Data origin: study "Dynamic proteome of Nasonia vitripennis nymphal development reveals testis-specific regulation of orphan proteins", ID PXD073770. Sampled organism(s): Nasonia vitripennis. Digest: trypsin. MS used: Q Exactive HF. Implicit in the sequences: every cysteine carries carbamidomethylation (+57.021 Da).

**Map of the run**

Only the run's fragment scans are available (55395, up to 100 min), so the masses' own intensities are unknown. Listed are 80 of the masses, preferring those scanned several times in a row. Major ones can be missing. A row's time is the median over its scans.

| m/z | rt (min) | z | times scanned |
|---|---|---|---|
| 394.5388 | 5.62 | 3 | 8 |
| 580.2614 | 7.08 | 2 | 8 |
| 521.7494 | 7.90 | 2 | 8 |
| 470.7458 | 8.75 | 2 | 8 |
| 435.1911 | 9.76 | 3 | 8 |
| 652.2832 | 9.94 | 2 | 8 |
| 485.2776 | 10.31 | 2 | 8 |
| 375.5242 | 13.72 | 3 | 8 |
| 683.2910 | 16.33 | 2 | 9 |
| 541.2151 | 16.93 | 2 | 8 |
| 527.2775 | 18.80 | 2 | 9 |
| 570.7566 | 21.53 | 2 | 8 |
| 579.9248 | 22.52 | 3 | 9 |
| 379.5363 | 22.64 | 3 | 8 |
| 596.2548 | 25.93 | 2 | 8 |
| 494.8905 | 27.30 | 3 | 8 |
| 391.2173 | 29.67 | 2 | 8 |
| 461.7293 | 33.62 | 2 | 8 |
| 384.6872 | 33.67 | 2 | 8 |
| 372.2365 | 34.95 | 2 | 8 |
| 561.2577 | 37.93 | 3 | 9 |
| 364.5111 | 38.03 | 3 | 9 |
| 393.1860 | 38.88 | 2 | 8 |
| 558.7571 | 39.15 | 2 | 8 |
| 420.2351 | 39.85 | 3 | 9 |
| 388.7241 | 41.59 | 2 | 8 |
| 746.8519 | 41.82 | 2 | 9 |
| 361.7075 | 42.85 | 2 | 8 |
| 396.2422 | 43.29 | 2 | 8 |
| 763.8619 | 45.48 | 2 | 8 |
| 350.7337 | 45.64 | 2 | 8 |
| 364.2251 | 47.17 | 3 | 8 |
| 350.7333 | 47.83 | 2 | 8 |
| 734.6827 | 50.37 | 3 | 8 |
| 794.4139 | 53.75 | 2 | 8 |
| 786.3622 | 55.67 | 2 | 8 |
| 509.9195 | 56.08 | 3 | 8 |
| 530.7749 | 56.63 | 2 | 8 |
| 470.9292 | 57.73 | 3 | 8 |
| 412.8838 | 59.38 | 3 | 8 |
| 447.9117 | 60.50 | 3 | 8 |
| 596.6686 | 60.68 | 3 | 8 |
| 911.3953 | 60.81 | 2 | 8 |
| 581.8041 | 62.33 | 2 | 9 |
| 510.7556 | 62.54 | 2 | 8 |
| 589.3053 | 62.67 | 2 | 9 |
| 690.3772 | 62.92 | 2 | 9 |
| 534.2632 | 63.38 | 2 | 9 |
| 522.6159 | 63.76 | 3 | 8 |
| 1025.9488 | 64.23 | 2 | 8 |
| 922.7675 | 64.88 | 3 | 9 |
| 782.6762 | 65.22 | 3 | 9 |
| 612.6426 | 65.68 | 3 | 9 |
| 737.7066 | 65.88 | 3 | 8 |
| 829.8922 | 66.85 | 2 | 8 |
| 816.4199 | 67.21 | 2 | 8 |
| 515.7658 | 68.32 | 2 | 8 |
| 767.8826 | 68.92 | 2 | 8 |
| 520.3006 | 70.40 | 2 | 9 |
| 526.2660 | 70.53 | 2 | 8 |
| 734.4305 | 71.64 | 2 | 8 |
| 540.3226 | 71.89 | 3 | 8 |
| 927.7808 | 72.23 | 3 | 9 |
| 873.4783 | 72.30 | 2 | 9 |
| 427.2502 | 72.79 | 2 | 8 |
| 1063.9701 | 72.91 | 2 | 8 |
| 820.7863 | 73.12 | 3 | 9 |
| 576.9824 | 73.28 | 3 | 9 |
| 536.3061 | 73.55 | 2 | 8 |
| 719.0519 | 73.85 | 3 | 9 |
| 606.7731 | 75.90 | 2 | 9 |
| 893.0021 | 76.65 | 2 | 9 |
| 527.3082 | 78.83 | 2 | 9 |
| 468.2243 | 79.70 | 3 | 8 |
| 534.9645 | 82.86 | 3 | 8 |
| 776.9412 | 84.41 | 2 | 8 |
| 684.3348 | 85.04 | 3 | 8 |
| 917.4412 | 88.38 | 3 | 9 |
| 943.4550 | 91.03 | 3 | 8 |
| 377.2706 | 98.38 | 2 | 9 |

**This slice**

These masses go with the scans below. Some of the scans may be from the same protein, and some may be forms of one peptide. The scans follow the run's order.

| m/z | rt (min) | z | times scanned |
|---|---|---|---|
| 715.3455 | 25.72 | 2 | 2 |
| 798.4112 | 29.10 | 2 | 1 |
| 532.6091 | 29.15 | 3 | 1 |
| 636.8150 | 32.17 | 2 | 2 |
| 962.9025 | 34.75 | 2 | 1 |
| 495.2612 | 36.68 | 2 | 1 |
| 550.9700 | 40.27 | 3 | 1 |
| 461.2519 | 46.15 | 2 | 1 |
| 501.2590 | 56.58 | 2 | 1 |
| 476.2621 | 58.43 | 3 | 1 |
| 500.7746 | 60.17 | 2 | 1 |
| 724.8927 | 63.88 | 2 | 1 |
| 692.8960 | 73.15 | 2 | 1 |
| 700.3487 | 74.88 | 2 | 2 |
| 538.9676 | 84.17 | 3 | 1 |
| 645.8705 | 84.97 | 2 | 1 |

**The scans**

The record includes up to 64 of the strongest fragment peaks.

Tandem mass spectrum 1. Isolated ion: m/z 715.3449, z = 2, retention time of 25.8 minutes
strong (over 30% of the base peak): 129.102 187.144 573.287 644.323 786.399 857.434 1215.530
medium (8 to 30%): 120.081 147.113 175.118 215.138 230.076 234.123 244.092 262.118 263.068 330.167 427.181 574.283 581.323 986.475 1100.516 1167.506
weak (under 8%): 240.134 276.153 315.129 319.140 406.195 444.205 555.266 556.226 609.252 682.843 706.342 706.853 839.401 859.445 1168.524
Sequences that fit:
1. TLDNEAAAAPAEEK (prob. 99%)
From: Aspartate--tRNA ligase, cytoplasmic (100122479, A0A7M7G7E5)
Ion assignments: y1-H2O (129.102), y1 (147.113), a2 (187.144), b2 (215.138), internal DN (230.076), internal AAP (240.134), internal NE (244.092), y2 (276.153), internal NEA (315.129), b3 (330.167), b4-NH3 (427.181), b4 (444.205), b5-NH3 (556.226), y5 (573.287), y6 (644.323), precursor-H2O²⁺ (706.342), y8 (786.399), y9 (857.434), y10 (986.475), y11 (1100.516), y12 (1215.530)

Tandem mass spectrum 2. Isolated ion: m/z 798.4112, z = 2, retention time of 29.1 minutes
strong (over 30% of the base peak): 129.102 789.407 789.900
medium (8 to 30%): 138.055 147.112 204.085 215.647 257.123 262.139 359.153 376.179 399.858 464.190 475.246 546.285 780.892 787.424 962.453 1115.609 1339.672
Sequences that fit:
1. QQSHSIQGLAAVNDK (prob. 99%)
From: Aspartate--tRNA ligase, cytoplasmic (100122479, A0A7M7G7E5)
Ion assignments: y1-H2O (129.102), y1 (147.112), b2 (257.123), y2 (262.139), y3-NH3 (359.153), y3 (376.179), b4-NH3 (464.190), y4 (475.246), y5 (546.285), y8 (787.424), precursor-H2O²⁺ (789.407), precursor-NH3²⁺ (789.900), b9-NH3 (962.453), y11 (1115.609), y13 (1339.672)

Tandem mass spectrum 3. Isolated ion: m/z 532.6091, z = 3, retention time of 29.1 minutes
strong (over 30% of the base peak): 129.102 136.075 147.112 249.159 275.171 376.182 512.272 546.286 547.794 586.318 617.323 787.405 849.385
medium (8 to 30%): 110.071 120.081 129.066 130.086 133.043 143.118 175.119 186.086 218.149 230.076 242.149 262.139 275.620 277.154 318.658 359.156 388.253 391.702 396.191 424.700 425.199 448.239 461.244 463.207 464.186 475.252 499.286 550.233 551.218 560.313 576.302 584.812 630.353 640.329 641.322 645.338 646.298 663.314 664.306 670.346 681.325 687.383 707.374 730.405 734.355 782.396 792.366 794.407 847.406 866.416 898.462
Same neutral mass as scan 2, in a different charge state and at about the same time. Shared peaks include that scan's y1, y2, y3, y4 and y5.
Sequences that fit:
1. QQSHSIQGLAAVNDK (prob. 99%)
From: Aspartate--tRNA ligase, cytoplasmic (100122479, A0A7M7G7E5)
Ion assignments: H immonium (110.071), y1-H2O (129.102), y1-NH3 (130.086), y1 (147.112), internal GLA (242.149), y2 (262.139), b5-H2O²⁺ (275.620), y3-NH3 (359.156), y3 (376.182), b7-H2O²⁺ (396.191), b8-H2O²⁺ (424.700), b8-NH3²⁺ (425.199), b4-H2O (463.207), b4-NH3 (464.186), y4 (475.252), y5 (546.286), b5-H2O (550.233), b5-NH3 (551.218), y6 (617.323), b6-H2O (663.314), b6-NH3 (664.306), y13²⁺ (670.346), b6 (681.325), y7 (730.405), b7-NH3 (792.366), b8-NH3 (849.385), b8 (866.416), y9-NH3 (898.462)

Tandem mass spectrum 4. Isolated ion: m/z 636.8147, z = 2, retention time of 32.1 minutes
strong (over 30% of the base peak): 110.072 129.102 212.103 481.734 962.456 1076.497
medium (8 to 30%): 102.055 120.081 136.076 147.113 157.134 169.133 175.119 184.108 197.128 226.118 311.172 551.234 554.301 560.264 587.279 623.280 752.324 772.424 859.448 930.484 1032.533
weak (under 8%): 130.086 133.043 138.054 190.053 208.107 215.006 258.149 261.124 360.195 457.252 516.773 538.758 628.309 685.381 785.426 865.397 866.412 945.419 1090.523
Sequences that fit:
1. VPNPIESCTQK (prob. 99%)
From: Aspartate--tRNA ligase, cytoplasmic (100122479, A0A7M7G7E5)
Ion assignments: E immonium (102.055), y1-H2O (129.102), y1-NH3 (130.086), C(cam) immonium (133.043), y1 (147.113), a2 (169.133), internal PN-CO (184.108), b2 (197.128), internal PN (212.103), y2-NH3 (258.149), b3 (311.172), y8²⁺ (481.734), y9²⁺ (538.758), y10²⁺ (587.279), y5 (623.280), precursor-NH3²⁺ (628.309), y6 (752.324), y7 (865.397), y8-NH3 (945.419), y8 (962.456), y9 (1076.497)

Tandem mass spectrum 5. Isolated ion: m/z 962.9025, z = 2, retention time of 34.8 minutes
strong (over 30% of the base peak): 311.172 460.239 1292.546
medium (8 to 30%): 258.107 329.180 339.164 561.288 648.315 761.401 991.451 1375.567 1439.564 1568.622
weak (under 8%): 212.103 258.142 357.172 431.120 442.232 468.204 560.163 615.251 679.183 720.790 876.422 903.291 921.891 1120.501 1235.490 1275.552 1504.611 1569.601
Sequences that fit:
1. EAGVEM[Oxidation]GDEDDLSTPSEK (prob. 99%)
From: Aspartate--tRNA ligase, cytoplasmic (100122479, A0A7M7G7E5)
Ion assignments: b3 (258.107), y2-H2O (258.142), a4 (329.180), b4-H2O (339.164), b4 (357.172), y4-H2O (442.232), y4 (460.239), b5-H2O (468.204), y5 (561.288), b6-H2O (615.251), y6 (648.315), y7 (761.401), y8 (876.422), y9 (991.451), y10 (1120.501), y12 (1292.546), y13 (1439.564), y14 (1568.622)

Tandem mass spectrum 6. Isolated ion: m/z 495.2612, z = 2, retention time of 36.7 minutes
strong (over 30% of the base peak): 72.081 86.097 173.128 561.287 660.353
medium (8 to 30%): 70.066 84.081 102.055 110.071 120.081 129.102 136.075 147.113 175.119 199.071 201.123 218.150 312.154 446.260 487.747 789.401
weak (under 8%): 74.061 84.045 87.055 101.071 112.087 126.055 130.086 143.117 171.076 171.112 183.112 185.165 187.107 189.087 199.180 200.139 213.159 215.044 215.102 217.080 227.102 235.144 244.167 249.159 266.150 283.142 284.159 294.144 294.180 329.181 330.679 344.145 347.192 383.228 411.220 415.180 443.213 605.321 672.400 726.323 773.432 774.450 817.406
Sequences that fit:
1. ESIVDVEAK (prob. 99%)
From: Aspartate--tRNA ligase, cytoplasmic (100122479, A0A7M7G7E5)
Ion assignments: V immonium (72.081), E-H2O immonium (84.045), K-NH3 immonium (84.081), L/I immonium (86.097), a1 (102.055), y1-H2O (129.102), y1-NH3 (130.086), y1 (147.113), internal IV-CO (185.165), internal VD-CO (187.107), a2 (189.087), b2-H2O (199.071), y2-H2O (200.139), y2-NH3 (201.123), internal IV (213.159), internal VD (215.102), b2 (217.080), y2 (218.150), b3-H2O (312.154), y3-H2O (329.181), y6²⁺ (330.679), internal DVE (344.145), y3 (347.192), b4-H2O (411.220), internal DVEA (415.180), internal VDVE (443.213), y4 (446.260), y5 (561.287), y6 (660.353), y7 (773.432)

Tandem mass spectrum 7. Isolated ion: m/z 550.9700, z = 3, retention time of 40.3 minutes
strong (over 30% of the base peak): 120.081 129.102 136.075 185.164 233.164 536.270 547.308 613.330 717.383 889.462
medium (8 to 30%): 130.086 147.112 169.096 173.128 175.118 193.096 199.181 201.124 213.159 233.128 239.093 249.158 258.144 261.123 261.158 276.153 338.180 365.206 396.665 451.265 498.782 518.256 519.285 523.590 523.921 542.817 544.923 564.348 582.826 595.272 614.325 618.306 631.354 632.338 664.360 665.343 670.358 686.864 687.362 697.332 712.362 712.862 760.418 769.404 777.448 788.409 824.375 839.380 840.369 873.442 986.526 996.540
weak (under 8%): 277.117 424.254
Sequences that fit:
1. IFEPAPPTKPNGGIGR (prob. 99%)
From: RNA helicase (100124197, A0A7M7IVC4)
Ion assignments: F immonium (120.081), y1 (175.118), a2 (233.164), b2 (261.158), internal PPTK (424.254), y10²⁺ (498.782), y11²⁺ (547.308), y12²⁺ (582.826), y13²⁺ (631.354), y7 (670.358), y14-H2O²⁺ (686.864), y14-NH3²⁺ (687.362), y15²⁺ (769.404)
Likely co-fragmented peptide: LLDRDPYLKPYEK, charge 3, m/z 550.63; its peaks: y1 (147.112), y2 (276.153), y4 (536.270), b5 (613.330), y5 (664.360), y6 (777.448), b7 (873.442), b8 (986.526)

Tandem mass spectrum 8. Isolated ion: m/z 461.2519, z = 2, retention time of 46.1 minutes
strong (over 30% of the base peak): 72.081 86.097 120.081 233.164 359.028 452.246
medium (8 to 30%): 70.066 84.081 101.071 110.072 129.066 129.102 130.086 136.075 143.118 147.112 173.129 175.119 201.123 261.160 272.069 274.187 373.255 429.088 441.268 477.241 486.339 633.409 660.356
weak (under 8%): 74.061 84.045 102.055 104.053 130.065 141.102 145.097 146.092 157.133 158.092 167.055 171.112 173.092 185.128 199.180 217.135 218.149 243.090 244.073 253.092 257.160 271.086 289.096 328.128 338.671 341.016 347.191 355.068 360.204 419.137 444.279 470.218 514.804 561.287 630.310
Sequences that fit:
1. QCFIVVR (prob. 99%)
From: Aspartate--tRNA ligase, cytoplasmic (100122479, A0A7M7G7E5)
Ion assignments: V immonium (72.081), Q-NH3 immonium (84.045), L/I immonium (86.097), a1 (101.071), F immonium (120.081), y1-NH3 (158.092), y1 (175.119), internal FI-CO (233.164), y2-NH3 (257.160), internal FI (261.160), b2-H2O (271.086), b2-NH3 (272.069), y2 (274.187), b2 (289.096), y3 (373.255), b3-NH3 (419.137), precursor-H2O²⁺ (452.246), y4 (486.339), b5-H2O (630.310), y5 (633.409)

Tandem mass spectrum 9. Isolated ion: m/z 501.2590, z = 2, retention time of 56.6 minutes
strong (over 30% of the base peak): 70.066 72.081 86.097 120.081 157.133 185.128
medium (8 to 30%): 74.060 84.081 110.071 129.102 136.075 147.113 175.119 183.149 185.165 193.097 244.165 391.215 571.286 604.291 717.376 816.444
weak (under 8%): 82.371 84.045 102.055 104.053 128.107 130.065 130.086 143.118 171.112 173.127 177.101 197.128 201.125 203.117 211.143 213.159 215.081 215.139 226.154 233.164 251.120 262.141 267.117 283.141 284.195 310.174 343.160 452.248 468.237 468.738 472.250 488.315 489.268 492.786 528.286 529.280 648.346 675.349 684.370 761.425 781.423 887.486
Sequences that fit:
1. GYPIFNYK (prob. 99%)
From: AAA+ ATPase domain-containing protein (A0A7M7H7B5)
Ion assignments: P immonium (70.066), K-NH3 immonium (84.081), L/I immonium (86.097), F immonium (120.081), y1-H2O (129.102), y1-NH3 (130.086), Y immonium (136.075), y1 (147.113), internal PI-CO (183.149), a2 (193.097), internal PI (211.143), y2 (310.174), y6²⁺ (391.215), y4 (571.286), y5 (684.370), y6 (781.423)
Likely co-fragmented peptide: LAVLDNLDK, charge 2, m/z 500.79; its peaks: b2 (185.128), y2 (262.141), b3 (284.195), y4 (489.268), y5 (604.291), y6 (717.376), y7 (816.444), y8 (887.486)

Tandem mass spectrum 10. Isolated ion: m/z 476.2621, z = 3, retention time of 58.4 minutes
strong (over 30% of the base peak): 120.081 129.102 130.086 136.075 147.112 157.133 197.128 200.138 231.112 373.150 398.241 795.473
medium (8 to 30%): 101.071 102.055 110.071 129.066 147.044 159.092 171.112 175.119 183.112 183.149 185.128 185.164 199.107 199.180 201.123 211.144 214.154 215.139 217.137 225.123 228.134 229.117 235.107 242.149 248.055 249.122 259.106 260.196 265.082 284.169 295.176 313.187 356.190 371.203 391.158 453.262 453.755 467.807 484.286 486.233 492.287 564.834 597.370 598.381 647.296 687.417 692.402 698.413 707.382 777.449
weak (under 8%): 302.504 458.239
Sequences that fit:
1. EFNLQPTLLSHK (prob. 99%)
From: AAA+ ATPase domain-containing protein (A0A7M7H7B5)
Ion assignments: Q immonium (101.071), a1 (102.055), H immonium (110.071), F immonium (120.081), y1-H2O (129.102), y1-NH3 (130.086), y1 (147.112), internal PT-CO (171.112), internal LS-H2O (183.112), internal TL-H2O (197.128), internal PT (199.107), internal NL-CO (200.138), internal LS (201.123), internal LQ-CO (214.154), internal TL (215.139), internal NL (228.134), internal LQ (242.149), a2 (249.122), b2-H2O (259.106), y2 (284.169), internal NLQ (356.190), y3 (371.203), b3-H2O (373.150), b3 (391.158), y7²⁺ (398.241), y8-H2O²⁺ (453.262), y8-NH3²⁺ (453.755), y4 (484.286), b4-H2O (486.233), y5 (597.370), y6 (698.413), y7-H2O (777.449), y7 (795.473)

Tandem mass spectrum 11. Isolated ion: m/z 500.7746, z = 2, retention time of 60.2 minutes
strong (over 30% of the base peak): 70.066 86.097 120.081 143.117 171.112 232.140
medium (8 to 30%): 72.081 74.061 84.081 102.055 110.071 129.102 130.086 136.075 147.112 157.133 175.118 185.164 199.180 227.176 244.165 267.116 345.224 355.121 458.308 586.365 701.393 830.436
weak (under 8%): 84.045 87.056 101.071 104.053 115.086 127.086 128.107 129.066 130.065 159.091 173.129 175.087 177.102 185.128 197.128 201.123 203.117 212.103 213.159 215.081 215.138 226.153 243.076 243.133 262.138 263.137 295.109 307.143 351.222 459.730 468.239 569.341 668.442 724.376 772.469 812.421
Sequences that fit:
1. GLEDQLLGR (prob. 99%)
From: AAA+ ATPase domain-containing protein (A0A7M7H7B5)
Ion assignments: E-H2O immonium (84.045), L/I immonium (86.097), Q immonium (101.071), E immonium (102.055), a2 (143.117), b2 (171.112), y1 (175.118), internal LL-CO (199.180), internal LE-CO (215.138), internal LL (227.176), y2 (232.140), internal LE (243.133), y3 (345.224), y4 (458.308), y5-NH3 (569.341), y5 (586.365), y6 (701.393), y7-H2O (812.421), y7 (830.436)

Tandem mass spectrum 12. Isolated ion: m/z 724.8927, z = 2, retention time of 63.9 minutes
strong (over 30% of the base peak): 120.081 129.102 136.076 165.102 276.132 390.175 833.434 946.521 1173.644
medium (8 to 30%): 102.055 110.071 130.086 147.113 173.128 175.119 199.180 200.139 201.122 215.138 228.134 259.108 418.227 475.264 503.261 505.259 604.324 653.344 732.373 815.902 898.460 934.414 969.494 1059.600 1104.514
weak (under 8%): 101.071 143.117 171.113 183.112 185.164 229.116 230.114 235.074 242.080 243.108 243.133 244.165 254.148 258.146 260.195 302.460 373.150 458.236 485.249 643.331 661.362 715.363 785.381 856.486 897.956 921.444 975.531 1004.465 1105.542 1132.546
Sequences that fit:
1. FQNILTQVSAAEK (prob. 99%)
From: AAA+ ATPase domain-containing protein (A0A7M7H7B5)
Ion assignments: Q immonium (101.071), E immonium (102.055), F immonium (120.081), y1-H2O (129.102), y1-NH3 (130.086), y1 (147.113), internal NI-CO (200.139), internal LT (215.138), internal NI (228.134), internal TQ (230.114), internal QN (243.108), y2-H2O (258.146), b2-NH3 (259.108), b2 (276.132), b3-NH3 (373.150), b3 (390.175), y4 (418.227), a4 (475.264), b4-H2O (485.249), b4 (503.261), y5 (505.259), y6 (604.324), y7-NH3 (715.363), y8 (833.434), y9 (946.521), y10 (1059.600)

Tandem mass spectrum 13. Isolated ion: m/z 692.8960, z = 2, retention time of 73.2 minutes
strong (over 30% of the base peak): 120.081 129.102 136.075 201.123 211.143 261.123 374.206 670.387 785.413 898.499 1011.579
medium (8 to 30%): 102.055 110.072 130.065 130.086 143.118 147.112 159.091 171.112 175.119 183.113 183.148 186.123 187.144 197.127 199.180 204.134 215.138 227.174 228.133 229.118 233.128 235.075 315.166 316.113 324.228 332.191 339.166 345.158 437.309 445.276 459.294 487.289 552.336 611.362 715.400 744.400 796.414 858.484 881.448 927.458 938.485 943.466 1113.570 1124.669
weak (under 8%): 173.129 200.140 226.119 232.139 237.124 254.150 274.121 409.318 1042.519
Sequences that fit:
1. YPLLIDPQLQGK (prob. 99%)
From: AAA+ ATPase domain-containing protein (A0A7M7H7B5)
Ion assignments: y1-H2O (129.102), y1-NH3 (130.086), Y immonium (136.075), y1 (147.112), internal PL-CO (183.148), y2-H2O (186.123), internal LL-CO (199.180), internal ID-CO (201.123), y2 (204.134), internal PL (211.143), internal PQ (226.119), internal LL (227.174), internal ID (229.118), a2 (233.128), b2 (261.123), y3-NH3 (315.166), internal PLL (324.228), y3 (332.191), b3 (374.206), internal PLLI (437.309), y4 (445.276), a4 (459.294), b4 (487.289), internal PLLID (552.336), y11²⁺ (611.362), y6 (670.387), b6 (715.400), y7 (785.413), y8 (898.499), y9 (1011.579), y10 (1124.669)

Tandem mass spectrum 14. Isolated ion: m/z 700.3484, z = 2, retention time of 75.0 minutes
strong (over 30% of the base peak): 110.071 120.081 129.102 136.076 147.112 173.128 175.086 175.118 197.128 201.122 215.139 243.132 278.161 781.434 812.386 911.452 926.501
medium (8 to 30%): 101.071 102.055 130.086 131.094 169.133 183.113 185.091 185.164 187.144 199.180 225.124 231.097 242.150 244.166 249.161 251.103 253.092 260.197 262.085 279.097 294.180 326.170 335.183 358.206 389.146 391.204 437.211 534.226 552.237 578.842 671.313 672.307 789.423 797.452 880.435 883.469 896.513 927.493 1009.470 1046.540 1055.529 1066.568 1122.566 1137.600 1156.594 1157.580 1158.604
Sequences that fit:
1. M[Oxidation]NADAVFAFQLR isolated at M+1 (prob. 45%)
From: Uncharacterized protein (100115439, A0A7M7M7Q0), if the peptide is right
Ion assignments: Q immonium (101.071), F immonium (120.081), y1 (175.118), b2 (262.085), y6 (781.434), y9 (1066.568), y10 (1137.600)

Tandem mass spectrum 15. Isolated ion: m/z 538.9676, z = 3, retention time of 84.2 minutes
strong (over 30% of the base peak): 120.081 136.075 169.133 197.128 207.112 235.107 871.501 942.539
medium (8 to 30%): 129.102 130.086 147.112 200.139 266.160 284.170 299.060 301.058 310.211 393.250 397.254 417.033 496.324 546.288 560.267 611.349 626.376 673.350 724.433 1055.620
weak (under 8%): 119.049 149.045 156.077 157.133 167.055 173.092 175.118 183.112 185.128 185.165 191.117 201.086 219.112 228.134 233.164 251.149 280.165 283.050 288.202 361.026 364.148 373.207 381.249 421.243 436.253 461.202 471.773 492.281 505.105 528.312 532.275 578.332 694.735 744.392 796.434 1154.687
Sequences that fit:
1. YAEPVIAFLDVLHK (prob. 99%)
From: AAA+ ATPase domain-containing protein (A0A7M7H7B5)
Ion assignments: F immonium (120.081), y1-H2O (129.102), y1-NH3 (130.086), Y immonium (136.075), y1 (147.112), internal IA-CO (157.133), internal PV-CO (169.133), internal AE-CO (173.092), internal IA (185.128), internal AF-CO (191.117), internal PV (197.128), internal AE (201.086), a2 (207.112), internal AF (219.112), b2 (235.107), internal LH (251.149), y2-H2O (266.160), y2 (284.170), internal PVI (310.211), b3 (364.148), internal PVIA (381.249), y3 (397.254), y7²⁺ (436.253), b4 (461.202), y8²⁺ (471.773), y4 (496.324), y9²⁺ (528.312), a5 (532.275), b5 (560.267), y5 (611.349), y11²⁺ (626.376), b6 (673.350), y6 (724.433), b7 (744.392), y7 (871.501), y8 (942.539), y9 (1055.620), y10 (1154.687)

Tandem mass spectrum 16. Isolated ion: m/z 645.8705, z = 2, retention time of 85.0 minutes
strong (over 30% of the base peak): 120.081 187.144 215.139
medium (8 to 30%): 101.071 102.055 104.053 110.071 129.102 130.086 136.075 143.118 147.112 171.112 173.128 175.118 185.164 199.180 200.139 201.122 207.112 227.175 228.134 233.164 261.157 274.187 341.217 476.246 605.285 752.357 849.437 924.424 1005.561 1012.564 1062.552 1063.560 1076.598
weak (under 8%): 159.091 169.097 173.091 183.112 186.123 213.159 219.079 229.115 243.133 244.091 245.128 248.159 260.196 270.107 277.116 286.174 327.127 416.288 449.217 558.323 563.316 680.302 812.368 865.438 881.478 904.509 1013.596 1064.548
Sequences that fit:
1. TLATDLLM[Oxidation]GVLK (prob. 99%)
From: RNA helicase (100124197, A0A7M7IVC4)
Ion assignments: M immonium (104.053), y1-H2O (129.102), y1-NH3 (130.086), y1 (147.112), a2 (187.144), b2 (215.139), y2 (260.196), b3 (286.174), y4 (416.288), y5 (563.316), y8 (904.509), y9 (1005.561), y10 (1076.598)

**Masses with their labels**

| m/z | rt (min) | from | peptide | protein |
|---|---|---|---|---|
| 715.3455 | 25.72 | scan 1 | TLDNEAAAAPAEEK | Aspartate--tRNA ligase, cytoplasmic (A0A7M7G7E5) |
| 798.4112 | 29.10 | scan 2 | QQSHSIQGLAAVNDK | Aspartate--tRNA ligase, cytoplasmic (A0A7M7G7E5) |
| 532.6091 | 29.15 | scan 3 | QQSHSIQGLAAVNDK | Aspartate--tRNA ligase, cytoplasmic (A0A7M7G7E5) |
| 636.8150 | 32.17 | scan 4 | VPNPIESCTQK | Aspartate--tRNA ligase, cytoplasmic (A0A7M7G7E5) |
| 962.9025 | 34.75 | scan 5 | EAGVEM[Oxidation]GDEDDLSTPSEK | Aspartate--tRNA ligase, cytoplasmic (A0A7M7G7E5) |
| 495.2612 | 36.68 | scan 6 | ESIVDVEAK | Aspartate--tRNA ligase, cytoplasmic (A0A7M7G7E5) |
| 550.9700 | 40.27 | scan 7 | IFEPAPPTKPNGGIGR | RNA helicase (A0A7M7IVC4) |
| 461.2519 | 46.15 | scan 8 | QCFIVVR | Aspartate--tRNA ligase, cytoplasmic (A0A7M7G7E5) |
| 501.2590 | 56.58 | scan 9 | GYPIFNYK | AAA+ ATPase domain-containing protein (A0A7M7H7B5) |
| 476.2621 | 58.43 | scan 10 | EFNLQPTLLSHK | AAA+ ATPase domain-containing protein (A0A7M7H7B5) |
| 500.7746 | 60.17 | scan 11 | GLEDQLLGR | AAA+ ATPase domain-containing protein (A0A7M7H7B5) |
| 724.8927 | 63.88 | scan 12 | FQNILTQVSAAEK | AAA+ ATPase domain-containing protein (A0A7M7H7B5) |
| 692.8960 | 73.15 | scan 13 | YPLLIDPQLQGK | AAA+ ATPase domain-containing protein (A0A7M7H7B5) |
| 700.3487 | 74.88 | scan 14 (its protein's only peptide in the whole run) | M[Oxidation]NADAVFAFQLR isolated at M+1 (only a guess) | Uncharacterized protein (A0A7M7M7Q0), if the peptide is right (rests on one peptide) |
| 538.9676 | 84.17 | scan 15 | YAEPVIAFLDVLHK | AAA+ ATPase domain-containing protein (A0A7M7H7B5) |
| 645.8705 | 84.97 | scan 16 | TLATDLLM[Oxidation]GVLK | RNA helicase (A0A7M7IVC4) |

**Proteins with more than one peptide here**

- Scans 1, 2, 3, 4, 5, 6 and 8: 6 peptides of Aspartate--tRNA ligase, cytoplasmic (100122479, A0A7M7G7E5). These scans cover residues 2-15, 100-121, 136-144, 148-158 and 383-400 of its 527 residues.
- Scans 7 and 16: 2 peptides of RNA helicase (100124197, A0A7M7IVC4). These scans cover residues 192-203 and 326-341 of its 722 residues.
- Scans 9, 10, 11, 12, 13 and 15: 6 peptides of AAA+ ATPase domain-containing protein (A0A7M7H7B5). These scans cover residues 3357-3368, 3377-3388, 3479-3487, 3714-3726, 3782-3795 and 4044-4051 of its 4383 residues.